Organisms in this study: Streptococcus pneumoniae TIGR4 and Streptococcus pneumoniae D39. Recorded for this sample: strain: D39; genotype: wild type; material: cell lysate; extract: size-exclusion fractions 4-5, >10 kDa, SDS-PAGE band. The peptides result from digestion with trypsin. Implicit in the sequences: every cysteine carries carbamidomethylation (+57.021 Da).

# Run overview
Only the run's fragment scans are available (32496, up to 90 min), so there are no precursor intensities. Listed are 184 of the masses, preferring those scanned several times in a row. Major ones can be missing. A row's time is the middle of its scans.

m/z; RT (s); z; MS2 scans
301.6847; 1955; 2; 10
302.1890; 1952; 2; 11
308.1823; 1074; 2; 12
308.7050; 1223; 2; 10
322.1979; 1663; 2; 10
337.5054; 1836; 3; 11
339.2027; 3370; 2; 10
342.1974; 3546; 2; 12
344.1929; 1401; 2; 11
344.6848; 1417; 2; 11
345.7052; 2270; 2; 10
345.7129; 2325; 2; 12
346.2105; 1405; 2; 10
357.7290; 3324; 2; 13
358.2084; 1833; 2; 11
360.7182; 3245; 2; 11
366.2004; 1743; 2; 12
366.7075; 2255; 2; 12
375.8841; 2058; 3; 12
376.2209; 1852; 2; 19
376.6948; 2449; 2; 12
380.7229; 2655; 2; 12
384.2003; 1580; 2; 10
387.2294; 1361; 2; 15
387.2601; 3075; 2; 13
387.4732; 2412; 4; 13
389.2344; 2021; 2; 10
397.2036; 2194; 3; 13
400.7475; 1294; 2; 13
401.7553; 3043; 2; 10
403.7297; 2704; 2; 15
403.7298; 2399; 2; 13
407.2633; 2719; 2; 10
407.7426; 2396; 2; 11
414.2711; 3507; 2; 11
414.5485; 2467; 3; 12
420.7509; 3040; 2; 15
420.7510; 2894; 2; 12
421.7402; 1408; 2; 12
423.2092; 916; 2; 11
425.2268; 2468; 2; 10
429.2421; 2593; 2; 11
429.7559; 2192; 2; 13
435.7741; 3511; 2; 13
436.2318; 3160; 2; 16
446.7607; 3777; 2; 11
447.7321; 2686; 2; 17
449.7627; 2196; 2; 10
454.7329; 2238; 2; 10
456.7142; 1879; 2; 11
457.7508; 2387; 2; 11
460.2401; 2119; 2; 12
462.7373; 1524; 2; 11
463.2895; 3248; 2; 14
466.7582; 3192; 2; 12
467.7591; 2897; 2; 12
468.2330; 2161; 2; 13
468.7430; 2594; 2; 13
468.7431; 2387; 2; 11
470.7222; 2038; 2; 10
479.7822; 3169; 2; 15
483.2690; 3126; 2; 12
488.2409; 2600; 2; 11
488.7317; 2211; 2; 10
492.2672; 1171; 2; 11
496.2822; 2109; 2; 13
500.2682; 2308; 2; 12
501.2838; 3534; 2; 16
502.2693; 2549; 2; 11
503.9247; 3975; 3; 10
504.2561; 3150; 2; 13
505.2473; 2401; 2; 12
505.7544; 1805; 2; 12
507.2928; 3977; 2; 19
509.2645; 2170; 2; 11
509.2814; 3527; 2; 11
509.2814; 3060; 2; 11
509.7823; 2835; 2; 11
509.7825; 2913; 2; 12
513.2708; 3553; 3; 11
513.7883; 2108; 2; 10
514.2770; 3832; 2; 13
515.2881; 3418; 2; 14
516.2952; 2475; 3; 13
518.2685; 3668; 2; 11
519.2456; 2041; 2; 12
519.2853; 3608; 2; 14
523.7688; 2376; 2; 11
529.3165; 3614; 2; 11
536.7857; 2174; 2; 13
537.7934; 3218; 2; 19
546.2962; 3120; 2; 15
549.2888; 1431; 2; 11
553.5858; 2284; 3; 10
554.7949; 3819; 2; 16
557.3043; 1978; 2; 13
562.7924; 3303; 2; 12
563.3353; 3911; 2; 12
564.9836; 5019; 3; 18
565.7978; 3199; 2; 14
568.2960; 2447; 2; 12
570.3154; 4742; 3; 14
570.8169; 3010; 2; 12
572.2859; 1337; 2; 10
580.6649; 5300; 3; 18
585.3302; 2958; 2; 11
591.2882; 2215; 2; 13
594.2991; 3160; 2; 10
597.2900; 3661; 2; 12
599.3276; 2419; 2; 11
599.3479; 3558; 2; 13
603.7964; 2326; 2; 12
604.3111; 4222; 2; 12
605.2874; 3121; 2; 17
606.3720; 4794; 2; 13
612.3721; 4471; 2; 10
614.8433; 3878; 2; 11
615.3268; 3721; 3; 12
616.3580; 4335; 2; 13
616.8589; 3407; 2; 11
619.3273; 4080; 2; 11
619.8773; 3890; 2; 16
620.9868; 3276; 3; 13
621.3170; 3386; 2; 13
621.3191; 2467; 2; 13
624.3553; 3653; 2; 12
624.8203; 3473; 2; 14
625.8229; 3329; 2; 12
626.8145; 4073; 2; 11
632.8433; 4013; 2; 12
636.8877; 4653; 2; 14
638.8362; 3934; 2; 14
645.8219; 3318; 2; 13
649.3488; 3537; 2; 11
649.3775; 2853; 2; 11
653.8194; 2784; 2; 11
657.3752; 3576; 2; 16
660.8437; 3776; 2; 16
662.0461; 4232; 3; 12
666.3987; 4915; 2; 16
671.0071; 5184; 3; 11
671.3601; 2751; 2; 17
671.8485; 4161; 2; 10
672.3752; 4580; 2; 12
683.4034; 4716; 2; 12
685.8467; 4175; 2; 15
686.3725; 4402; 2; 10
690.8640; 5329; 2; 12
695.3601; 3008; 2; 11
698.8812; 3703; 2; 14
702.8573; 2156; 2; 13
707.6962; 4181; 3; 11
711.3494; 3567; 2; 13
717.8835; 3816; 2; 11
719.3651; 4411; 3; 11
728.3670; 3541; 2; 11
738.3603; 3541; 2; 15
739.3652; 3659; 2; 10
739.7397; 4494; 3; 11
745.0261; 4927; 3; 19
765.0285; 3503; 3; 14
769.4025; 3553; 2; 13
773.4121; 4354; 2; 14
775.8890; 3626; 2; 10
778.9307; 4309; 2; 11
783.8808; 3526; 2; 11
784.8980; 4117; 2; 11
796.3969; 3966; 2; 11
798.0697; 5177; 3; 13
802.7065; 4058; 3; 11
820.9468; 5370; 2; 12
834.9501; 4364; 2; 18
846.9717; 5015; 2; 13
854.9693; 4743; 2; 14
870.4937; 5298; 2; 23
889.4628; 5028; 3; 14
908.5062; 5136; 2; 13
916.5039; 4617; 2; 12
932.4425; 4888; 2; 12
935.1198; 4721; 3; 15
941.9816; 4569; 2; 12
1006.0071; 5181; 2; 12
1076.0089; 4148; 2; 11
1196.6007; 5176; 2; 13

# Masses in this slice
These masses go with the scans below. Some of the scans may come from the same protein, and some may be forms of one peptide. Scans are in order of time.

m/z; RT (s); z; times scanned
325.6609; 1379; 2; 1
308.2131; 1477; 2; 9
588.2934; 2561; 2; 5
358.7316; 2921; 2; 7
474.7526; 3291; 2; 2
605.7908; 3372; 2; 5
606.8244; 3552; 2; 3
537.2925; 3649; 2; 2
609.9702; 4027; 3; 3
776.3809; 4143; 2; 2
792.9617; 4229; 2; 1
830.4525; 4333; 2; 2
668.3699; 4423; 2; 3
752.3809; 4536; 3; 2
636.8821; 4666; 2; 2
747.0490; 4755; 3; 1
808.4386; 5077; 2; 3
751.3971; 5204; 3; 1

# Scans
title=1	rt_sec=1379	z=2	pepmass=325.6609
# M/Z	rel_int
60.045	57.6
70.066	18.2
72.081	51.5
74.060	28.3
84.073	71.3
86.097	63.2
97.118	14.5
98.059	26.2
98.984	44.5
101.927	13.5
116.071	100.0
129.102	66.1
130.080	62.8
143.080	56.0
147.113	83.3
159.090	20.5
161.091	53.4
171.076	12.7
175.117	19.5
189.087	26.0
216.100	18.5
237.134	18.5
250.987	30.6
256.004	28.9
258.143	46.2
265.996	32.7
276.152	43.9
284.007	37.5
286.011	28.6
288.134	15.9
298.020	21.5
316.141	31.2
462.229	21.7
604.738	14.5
Fragment assignments: -
Peptide: no confident match

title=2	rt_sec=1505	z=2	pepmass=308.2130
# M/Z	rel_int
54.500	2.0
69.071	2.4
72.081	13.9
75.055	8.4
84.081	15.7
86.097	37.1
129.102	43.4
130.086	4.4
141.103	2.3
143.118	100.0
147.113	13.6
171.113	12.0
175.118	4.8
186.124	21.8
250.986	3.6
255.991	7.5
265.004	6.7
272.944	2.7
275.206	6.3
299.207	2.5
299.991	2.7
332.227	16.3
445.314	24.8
Fragment assignments: -
Peptide: no reliable match

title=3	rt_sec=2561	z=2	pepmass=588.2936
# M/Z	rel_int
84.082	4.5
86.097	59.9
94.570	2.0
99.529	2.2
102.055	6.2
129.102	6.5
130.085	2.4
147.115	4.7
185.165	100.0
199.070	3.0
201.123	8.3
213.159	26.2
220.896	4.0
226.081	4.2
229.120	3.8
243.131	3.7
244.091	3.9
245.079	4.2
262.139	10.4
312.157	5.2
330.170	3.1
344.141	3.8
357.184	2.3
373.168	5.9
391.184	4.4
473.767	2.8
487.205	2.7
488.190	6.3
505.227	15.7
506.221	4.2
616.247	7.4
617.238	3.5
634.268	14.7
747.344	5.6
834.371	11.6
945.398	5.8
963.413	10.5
Fragment assignments: y1 +K at 147.115 | y2 +D at 262.139 | y3 +E at 391.184 | y4 +N at 505.227 | y5 +E at 634.268 | y6 +L at 747.344 | y7 +S at 834.371 | y8 +E at 963.413 | b2 +LV at 213.159 | y1-H2O at 129.102 | y1-NH3 at 130.085 | y3-H2O at 373.168 | y4-H2O at 487.205 | y4-NH3 at 488.190 | y5-H2O at 616.247 | y5-NH3 at 617.238 | y8-H2O at 945.398 | a2 at 185.165 | SL internal at 201.123 | EN-H2O internal at 226.081 | VE internal at 229.120 | LE internal at 243.131 | EN internal at 244.091 | ED internal at 245.079 | imm K-NH3 at 84.082 | imm L/I at 86.097 | imm E at 102.055
Peptide: LVESLENEDK, very high, 99%
Source protein: UDP-N-acetylmuramoyl-tripeptide--D-alanyl-D-alanine ligase (murF, A0A0H2URC3)

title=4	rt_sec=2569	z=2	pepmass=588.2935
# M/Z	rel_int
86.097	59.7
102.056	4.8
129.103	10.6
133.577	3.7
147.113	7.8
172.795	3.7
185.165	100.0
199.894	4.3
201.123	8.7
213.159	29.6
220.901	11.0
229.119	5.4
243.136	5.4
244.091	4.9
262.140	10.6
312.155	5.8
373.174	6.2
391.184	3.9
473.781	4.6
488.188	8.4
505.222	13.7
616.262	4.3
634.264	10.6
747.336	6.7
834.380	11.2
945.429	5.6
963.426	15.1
The same precursor as scan 3 and at about the same time. Recurring here: scan 3's b2, y1, y2, y3, y4, y5, y7 and y8.
Fragment assignments: y1 +K at 147.113 | y2 +D at 262.140 | y3 +E at 391.184 | y4 +N at 505.222 | y5 +E at 634.264 | y7 +SL at 834.380 | y8 +E at 963.426 | b2 +LV at 213.159 | y1-H2O at 129.103 | y3-H2O at 373.174 | y5-H2O at 616.262 | y8-H2O at 945.429 | a2 at 185.165 | SL internal at 201.123 | VE internal at 229.119 | LE internal at 243.136 | EN internal at 244.091 | imm L/I at 86.097 | imm E at 102.056
Peptide: LVESLENEDK, very high, 99%
Source protein: UDP-N-acetylmuramoyl-tripeptide--D-alanyl-D-alanine ligase (murF, A0A0H2URC3)

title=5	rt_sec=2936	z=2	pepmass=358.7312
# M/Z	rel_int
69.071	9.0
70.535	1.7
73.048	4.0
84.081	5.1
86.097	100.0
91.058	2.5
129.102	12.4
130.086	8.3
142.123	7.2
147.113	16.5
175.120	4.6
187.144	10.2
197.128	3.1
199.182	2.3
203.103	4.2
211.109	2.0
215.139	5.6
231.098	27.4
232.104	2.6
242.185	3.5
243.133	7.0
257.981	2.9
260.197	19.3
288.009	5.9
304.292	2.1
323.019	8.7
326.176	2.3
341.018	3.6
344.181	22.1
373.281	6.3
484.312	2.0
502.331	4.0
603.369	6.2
Fragment assignments: -
Peptide: not identified

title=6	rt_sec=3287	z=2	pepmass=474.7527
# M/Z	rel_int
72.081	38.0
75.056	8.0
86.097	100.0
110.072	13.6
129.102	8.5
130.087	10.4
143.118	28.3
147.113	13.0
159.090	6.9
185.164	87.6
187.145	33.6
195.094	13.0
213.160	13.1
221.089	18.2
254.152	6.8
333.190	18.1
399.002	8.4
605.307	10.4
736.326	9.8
Fragment assignments: y1 +K at 147.113 | y2 +W at 333.190 | y5 +NGT at 605.307 | b2 +LV at 213.160 | y1-H2O at 129.102 | y1-NH3 at 130.087 | a2 at 185.164 | imm V at 72.081 | imm L/I at 86.097 | imm W at 159.090
Peptide: LVMNGTWK, high, 85%
Source protein: Saccharopine dehydrogenase (lys1, A0A0H2ZP94)

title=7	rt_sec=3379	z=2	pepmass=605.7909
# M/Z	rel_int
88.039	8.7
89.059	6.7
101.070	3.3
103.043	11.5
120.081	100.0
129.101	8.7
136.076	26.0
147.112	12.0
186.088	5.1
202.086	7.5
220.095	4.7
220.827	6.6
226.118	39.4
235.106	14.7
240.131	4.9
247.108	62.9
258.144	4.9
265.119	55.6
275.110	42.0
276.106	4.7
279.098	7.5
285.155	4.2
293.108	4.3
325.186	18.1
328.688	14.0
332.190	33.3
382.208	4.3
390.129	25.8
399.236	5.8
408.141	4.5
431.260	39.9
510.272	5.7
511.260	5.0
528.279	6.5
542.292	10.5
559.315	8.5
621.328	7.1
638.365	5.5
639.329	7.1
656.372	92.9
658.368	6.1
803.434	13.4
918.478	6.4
Fragment assignments: y1 +K at 147.112 | y3 +GQ at 332.190 | y4 +V at 431.260 | y5 +Q at 559.315 | y6 +P at 656.372 | y6(2+) at 328.688 | y7 +F at 803.434 | y8 +D at 918.478 | b2 +EY at 293.108 | b3 +D at 408.141 | y1-H2O at 129.101 | y2-NH3 at 258.144 | y5-NH3 at 542.292 | b3-H2O at 390.129 | a2 at 265.119 | PQ internal at 226.118 | YD internal at 279.098 | QVG internal at 285.155 | PQV internal at 325.186 | PQVG internal at 382.208 | imm D at 88.039 | imm Q at 101.070 | imm F at 120.081 | imm Y at 136.076
Peptide: EYDFPQVGQK, very high, 99%
Source protein: Saccharopine dehydrogenase (lys1, A0A0H2ZP94)

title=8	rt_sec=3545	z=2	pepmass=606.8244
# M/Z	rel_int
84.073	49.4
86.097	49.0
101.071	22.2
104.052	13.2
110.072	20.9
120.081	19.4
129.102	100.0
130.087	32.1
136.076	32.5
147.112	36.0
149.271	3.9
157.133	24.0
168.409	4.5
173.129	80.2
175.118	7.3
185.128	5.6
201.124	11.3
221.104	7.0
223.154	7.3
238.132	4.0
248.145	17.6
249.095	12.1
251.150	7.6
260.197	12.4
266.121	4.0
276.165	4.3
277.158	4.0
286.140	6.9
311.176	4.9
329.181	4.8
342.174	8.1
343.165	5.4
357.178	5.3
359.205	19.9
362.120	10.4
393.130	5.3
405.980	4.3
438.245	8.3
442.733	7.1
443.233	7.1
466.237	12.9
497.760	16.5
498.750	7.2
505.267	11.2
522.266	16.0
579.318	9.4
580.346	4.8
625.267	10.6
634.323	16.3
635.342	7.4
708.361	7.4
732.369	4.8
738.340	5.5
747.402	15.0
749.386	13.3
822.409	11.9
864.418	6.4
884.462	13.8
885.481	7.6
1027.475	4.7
Fragment assignments: y1 +K at 147.112 | y2 +L at 260.197 | y5 +ENM at 634.323 | y6 +I at 747.402 | y7 +H at 884.462 | y7(2+) at 442.733 | b2 +SI at 201.124 | b3 +Q at 329.181 | b4 +H at 466.237 | b5 +I at 579.318 | b6 +E at 708.361 | b7 +N at 822.409 | y1-H2O at 129.102 | y1-NH3 at 130.087 | y8-H2O(2+) at 497.760 | b3-H2O at 311.176 | a2 at 173.129 | a4 at 438.245 | HI-CO internal at 223.154 | HI internal at 251.150 | QH internal at 266.121 | IEN internal at 357.178 | imm L/I at 86.097 | imm Q at 101.071 | imm M at 104.052 | imm H at 110.072 | y7(2+) iso1 at 443.233
Peptide: SIQHIENMLK, very high, 99%
Source protein: Glutamate--tRNA ligase (gltX, Q04IA3)
Probable co-eluting peptide: ALYDNLYPSR, charge 2, m/z 606.31; its peaks: y1 at 175.118 | b2 at 185.128 | y3 at 359.205 | y4 at 522.266 | y6 at 749.386 | y7 at 864.418 | y8 at 1027.475

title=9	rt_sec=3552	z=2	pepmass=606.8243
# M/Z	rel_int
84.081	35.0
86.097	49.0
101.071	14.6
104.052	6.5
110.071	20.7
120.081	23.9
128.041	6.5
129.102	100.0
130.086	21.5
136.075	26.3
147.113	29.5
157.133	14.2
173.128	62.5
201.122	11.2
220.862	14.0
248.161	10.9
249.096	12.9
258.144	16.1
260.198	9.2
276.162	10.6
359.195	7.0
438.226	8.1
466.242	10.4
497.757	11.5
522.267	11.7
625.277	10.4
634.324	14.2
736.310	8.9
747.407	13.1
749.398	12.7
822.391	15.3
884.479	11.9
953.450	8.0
The same precursor as scan 8 and at about the same time. The peaks in common include that scan's b2, b4, y1, y2, y5 and y6.
Fragment assignments: y1 +K at 147.113 | y2 +L at 260.198 | y5 +ENM at 634.324 | y6 +I at 747.407 | b2 +SI at 201.122 | b4 +QH at 466.242 | b8 at 953.450 | y1-H2O at 129.102 | y1-NH3 at 130.086 | y8-H2O(2+) at 497.757 | a2 at 173.128 | imm K-NH3 at 84.081 | imm L/I at 86.097 | imm Q at 101.071 | imm M at 104.052 | imm H at 110.071
Peptide: SIQHIENMLK, very high, 99%
Source protein: Glutamate--tRNA ligase (gltX, Q04IA3)

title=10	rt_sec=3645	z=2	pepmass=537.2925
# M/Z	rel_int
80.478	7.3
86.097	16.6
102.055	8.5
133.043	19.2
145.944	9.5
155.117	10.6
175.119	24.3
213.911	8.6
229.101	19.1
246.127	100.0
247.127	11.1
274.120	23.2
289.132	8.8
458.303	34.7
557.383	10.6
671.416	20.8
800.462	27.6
Fragment assignments: y1 +R at 175.119 | y4 +GLL at 458.303 | y5 +V at 557.383 | y6 +N at 671.416 | y7 +E at 800.462 | b2 +CL at 274.120 | a1 at 133.043 | a2 at 246.127 | imm L/I at 86.097 | imm E at 102.055
Peptide: CLENVGLLR, very high, 99%
Source protein: Saccharopine dehydrogenase (lys1, A0A0H2ZP94)

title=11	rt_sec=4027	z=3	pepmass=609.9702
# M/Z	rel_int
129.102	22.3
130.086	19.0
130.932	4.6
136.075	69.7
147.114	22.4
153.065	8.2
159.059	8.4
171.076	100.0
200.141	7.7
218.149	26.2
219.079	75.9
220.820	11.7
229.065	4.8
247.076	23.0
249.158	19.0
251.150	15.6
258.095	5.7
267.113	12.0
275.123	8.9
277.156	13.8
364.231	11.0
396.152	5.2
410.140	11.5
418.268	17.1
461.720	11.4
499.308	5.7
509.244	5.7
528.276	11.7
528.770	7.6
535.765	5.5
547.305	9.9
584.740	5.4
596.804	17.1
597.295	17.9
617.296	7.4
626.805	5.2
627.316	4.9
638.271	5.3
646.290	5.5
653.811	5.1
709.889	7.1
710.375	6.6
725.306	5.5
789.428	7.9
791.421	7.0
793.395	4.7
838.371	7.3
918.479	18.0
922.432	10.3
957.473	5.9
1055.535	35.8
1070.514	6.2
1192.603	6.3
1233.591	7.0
Fragment assignments: y1 +K at 147.114 | y2 +A at 218.149 | y4 +SL at 418.268 | y8 at 918.479 | y9 +H at 1055.535 | y9(2+) at 528.276 | y10 +H at 1192.603 | y10(2+) at 596.804 | y12(2+) +LL at 709.889 | y13(2+) +Y at 791.421 | b2 +DM at 247.076 | b3 +Y at 410.140 | y1-H2O at 129.102 | y1-NH3 at 130.086 | y2-H2O at 200.141 | b2-H2O at 229.065 | a2 at 219.079 | LH internal at 251.150 | YL internal at 277.156 | HEE internal at 396.152 | imm Y at 136.075
Peptide: DMYLLHHEEIESLAK, very high, 99%
Source protein: Saccharopine dehydrogenase (lys1, A0A0H2ZP94)

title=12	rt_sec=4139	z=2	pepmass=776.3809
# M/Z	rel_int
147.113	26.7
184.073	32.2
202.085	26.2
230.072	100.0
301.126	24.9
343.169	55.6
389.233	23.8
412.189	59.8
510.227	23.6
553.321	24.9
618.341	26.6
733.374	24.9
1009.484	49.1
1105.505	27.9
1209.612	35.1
Fragment assignments: y1 +K at 147.113 | y3 +LE at 389.233 | y5 +TQ at 618.341 | y6 +D at 733.374 | y8 +FE at 1009.484 | y10 +SI at 1209.612 | b4-H2O at 412.189 | a2 at 202.085
Peptide: NDISIFEDTQLEK, very high, 99%
Source protein: UDP-N-acetylmuramoyl-tripeptide--D-alanyl-D-alanine ligase (murF, A0A0H2URC3)

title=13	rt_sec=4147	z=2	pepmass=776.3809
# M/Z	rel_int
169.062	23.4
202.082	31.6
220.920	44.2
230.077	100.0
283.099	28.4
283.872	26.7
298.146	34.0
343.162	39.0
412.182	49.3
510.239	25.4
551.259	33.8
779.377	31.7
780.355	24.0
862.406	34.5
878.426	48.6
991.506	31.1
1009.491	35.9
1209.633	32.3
Fragment assignments: y7 at 862.406 | y8 +F at 1009.491 | b2 +ND at 230.077 | b3 +I at 343.162 | b4-H2O at 412.182 | a2 at 202.082
Peptide: NDISIFEDTQLEK, high, 90%
Source protein: UDP-N-acetylmuramoyl-tripeptide--D-alanyl-D-alanine ligase (murF, A0A0H2URC3)

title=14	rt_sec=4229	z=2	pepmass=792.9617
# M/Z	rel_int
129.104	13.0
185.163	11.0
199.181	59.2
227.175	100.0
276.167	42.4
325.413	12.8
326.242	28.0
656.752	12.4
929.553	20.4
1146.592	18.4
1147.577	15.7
Fragment assignments: y10 at 929.553 | y12 +GC at 1146.592 | b2 +LL at 227.175 | b3 +V at 326.242 | y1-H2O at 129.104 | a2 at 199.181
Peptide: LLVIGCGGVAQVAISK, high, 90%
Source protein: Saccharopine dehydrogenase (lys1, A0A0H2ZP94)

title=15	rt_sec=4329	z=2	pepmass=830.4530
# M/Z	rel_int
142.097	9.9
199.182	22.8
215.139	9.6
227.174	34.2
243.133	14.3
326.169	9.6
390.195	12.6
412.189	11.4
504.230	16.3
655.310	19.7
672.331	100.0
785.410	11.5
Fragment assignments: y4 at 390.195 | y7 +PAN at 672.331 | y8 +I at 785.410 | b2 +LI at 227.174 | y7-NH3 at 655.310 | a2 at 199.182 | LE-CO internal at 215.139 | LE internal at 243.133
Peptide: LILETFSAIPANEGGK, high, 90%
Source protein: UDP-N-acetylmuramoyl-tripeptide--D-alanyl-D-alanine ligase (murF, A0A0H2URC3)

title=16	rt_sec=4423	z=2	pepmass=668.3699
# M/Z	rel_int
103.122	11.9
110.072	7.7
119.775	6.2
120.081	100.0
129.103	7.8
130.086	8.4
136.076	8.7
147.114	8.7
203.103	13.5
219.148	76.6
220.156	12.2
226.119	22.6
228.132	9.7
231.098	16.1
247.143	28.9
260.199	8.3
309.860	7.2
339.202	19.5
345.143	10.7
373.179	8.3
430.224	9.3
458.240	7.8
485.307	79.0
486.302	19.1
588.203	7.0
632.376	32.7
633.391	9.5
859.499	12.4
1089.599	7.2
Fragment assignments: y1 +K at 147.114 | y2 +I at 260.199 | y4 +PQ at 485.307 | y5 +F at 632.376 | y7 +NI at 859.499 | y9 +TE at 1089.599 | b2 +FV at 247.143 | y1-H2O at 129.103 | y1-NH3 at 130.086 | a2 at 219.148 | TE-CO internal at 203.103 | PQ internal at 226.119 | NI internal at 228.132 | TE internal at 231.098 | PQI internal at 339.202 | TEN internal at 345.143 | imm F at 120.081
Peptide: FVTENIFPQIK, very high, 99%
Source protein: Glutamate--tRNA ligase (gltX, Q04IA3)

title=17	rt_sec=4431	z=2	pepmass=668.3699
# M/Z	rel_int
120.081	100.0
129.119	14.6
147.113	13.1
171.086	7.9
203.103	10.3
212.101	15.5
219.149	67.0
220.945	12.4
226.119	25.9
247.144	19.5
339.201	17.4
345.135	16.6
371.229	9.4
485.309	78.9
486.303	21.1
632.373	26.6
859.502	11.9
The same precursor as scan 16 and at about the same time. The peaks in common include that scan's b2, y1, y4, y5 and y7.
Fragment assignments: y1 +K at 147.113 | y4 +PQI at 485.309 | y5 +F at 632.373 | y7 +NI at 859.502 | b2 +FV at 247.144 | y3-NH3 at 371.229 | a2 at 219.149 | PQ internal at 226.119 | PQI internal at 339.201 | imm F at 120.081
Peptide: FVTENIFPQIK, very high, 99%
Source protein: Glutamate--tRNA ligase (gltX, Q04IA3)

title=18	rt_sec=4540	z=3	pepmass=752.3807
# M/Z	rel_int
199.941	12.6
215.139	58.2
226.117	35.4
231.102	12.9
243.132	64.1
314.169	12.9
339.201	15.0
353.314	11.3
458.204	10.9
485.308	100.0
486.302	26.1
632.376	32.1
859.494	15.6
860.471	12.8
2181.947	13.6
Relative to scan 16, the neutral mass is about 919.40 Da heavier. The peaks in common include that scan's y4, y5 and y7.
Fragment assignments: y4 at 485.308 | y5 +F at 632.376 | y7 +NI at 859.494 | b2 +LE at 243.132 | b3 +A at 314.169 | a2 at 215.139 | PQ internal at 226.117 | PQI internal at 339.201
Peptide: LEAM[Oxidation]TDDKFVTENIFPQIK, high, 90%
Source protein: Glutamate--tRNA ligase (gltX, Q04IA3)

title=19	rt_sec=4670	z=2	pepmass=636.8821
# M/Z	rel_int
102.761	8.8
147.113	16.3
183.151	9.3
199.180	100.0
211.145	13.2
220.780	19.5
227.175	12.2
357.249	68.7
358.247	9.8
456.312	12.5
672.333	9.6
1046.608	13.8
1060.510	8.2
Fragment assignments: y1 +K at 147.113 | y3 +PL at 357.249 | b2 +LI at 227.175 | a2 at 199.180 | PL-CO internal at 183.151 | PL internal at 211.145
Peptide: LIGTGDLFVPLK, high, 90%
Source protein: UDP-N-acetylmuramoyl-tripeptide--D-alanyl-D-alanine ligase (murF, A0A0H2URC3)

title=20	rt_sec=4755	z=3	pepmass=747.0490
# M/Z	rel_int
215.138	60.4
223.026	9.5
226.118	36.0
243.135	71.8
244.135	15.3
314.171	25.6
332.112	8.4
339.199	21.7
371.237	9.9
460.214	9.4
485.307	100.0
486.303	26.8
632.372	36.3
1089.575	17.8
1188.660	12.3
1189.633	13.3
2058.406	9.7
Compared with scan 18, this peptide measures about 16.00 Da lighter. The peaks in common include that scan's b2, b3, y4 and y5.
Fragment assignments: y4 at 485.307 | y5 +F at 632.372 | y9 at 1089.575 | y10 +V at 1188.660 | b2 +LE at 243.135 | b3 +A at 314.171 | a2 at 215.138 | PQ internal at 226.118
Peptide: LEAMTDDKFVTENIFPQIK, high, 90%
Source protein: Glutamate--tRNA ligase (gltX, Q04IA3)

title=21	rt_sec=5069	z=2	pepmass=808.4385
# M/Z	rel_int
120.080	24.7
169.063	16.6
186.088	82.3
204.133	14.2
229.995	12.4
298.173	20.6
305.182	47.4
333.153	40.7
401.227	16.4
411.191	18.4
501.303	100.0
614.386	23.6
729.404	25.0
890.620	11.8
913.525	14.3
Fragment assignments: y2 +GK at 204.133 | y3 +T at 305.182 | y5 +PV at 501.303 | y6 +L at 614.386 | y7 +D at 729.404 | y9 +AL at 913.525 | b2 +AN at 186.088 | b3 +F at 333.153 | b2-NH3 at 169.063 | PVT internal at 298.173 | imm F at 120.080
Peptide: ANFLEQALDLPVTGK, very high, 99%
Source protein: UDP-N-acetylmuramoyl-tripeptide--D-alanyl-D-alanine ligase (murF, A0A0H2URC3)

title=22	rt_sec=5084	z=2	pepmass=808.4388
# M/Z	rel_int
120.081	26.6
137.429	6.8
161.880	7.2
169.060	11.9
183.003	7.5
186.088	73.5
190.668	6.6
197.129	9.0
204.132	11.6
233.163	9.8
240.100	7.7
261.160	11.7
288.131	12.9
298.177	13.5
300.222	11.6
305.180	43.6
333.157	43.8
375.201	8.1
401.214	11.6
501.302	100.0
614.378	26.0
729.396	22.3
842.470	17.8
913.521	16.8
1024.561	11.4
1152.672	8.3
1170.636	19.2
Same precursor as scan 21 and at about the same time. The peaks in common include that scan's b2, b3, y2, y3, y5, y6 and y9.
Fragment assignments: y2 +GK at 204.132 | y3 +T at 305.180 | y5 +PV at 501.302 | y6 +L at 614.378 | y9 +ALD at 913.521 | y11 +EQ at 1170.636 | b2 +AN at 186.088 | b3 +F at 333.157 | y10-NH3 at 1024.561 | b2-NH3 at 169.060 | PV internal at 197.129 | FL-CO internal at 233.163 | FL internal at 261.160 | PVT internal at 298.177 | NFL internal at 375.201 | imm F at 120.081
Peptide: ANFLEQALDLPVTGK, very high, 99%
Source protein: UDP-N-acetylmuramoyl-tripeptide--D-alanyl-D-alanine ligase (murF, A0A0H2URC3)

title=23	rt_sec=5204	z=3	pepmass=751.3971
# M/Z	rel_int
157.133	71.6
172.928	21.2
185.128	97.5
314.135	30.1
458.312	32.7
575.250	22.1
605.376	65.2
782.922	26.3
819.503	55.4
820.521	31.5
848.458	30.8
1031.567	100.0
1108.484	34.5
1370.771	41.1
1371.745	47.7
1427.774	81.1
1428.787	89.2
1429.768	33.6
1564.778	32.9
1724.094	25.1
Fragment assignments: y4 at 458.312 | y5 +F at 605.376 | y7 +TI at 819.503 | y12 at 1370.771 | y13 +G at 1427.774 | y14(2+) +H at 782.922 | y15(2+) +M at 848.458 | b2 +IA at 185.128 | a2 at 157.133 | PDT internal at 314.135 | y13 iso1 at 1428.787
Peptide: IAVSGEMHGPELPDTIFLLGR, high, 90%
Source protein: Glutamate--tRNA ligase (gltX, Q04IA3)

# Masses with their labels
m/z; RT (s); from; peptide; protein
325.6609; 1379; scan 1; unassigned; -
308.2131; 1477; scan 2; unassigned; -
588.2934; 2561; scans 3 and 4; LVESLENEDK; murF
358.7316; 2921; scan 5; unassigned; -
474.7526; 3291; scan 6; LVMNGTWK; lys1
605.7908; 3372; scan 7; EYDFPQVGQK; lys1
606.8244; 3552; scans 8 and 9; SIQHIENMLK; gltX
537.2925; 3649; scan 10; CLENVGLLR; lys1
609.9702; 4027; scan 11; DMYLLHHEEIESLAK; lys1
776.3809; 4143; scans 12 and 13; NDISIFEDTQLEK; murF
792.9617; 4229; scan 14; LLVIGCGGVAQVAISK; lys1
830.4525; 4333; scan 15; LILETFSAIPANEGGK; murF
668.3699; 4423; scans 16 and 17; FVTENIFPQIK; gltX
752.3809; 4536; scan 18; LEAM[Oxidation]TDDKFVTENIFPQIK; gltX
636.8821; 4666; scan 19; LIGTGDLFVPLK; murF
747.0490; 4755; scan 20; LEAMTDDKFVTENIFPQIK; gltX
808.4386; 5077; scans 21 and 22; ANFLEQALDLPVTGK; murF
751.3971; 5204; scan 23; IAVSGEMHGPELPDTIFLLGR; gltX

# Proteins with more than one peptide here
- Scans 3, 4, 12, 13, 15, 19, 21 and 22: 5 peptides of UDP-N-acetylmuramoyl-tripeptide--D-alanyl-D-alanine ligase (murF, A0A0H2URC3). These scans cover residues 16-28, 35-46, 258-272, 334-349 and 448-457 of its 457 residues.
- Scans 6, 7, 10, 11 and 14: 5 peptides of Saccharopine dehydrogenase (lys1, A0A0H2ZP94). These scans cover residues 4-19, 234-258, 282-290 and 376-383 of its 419 residues.
- Scans 8, 9, 16, 17, 18, 20 and 23: 4 peptides of Glutamate--tRNA ligase (gltX, Q04IA3). These scans cover residues 413-431, 450-470 and 473-482 of its 486 residues.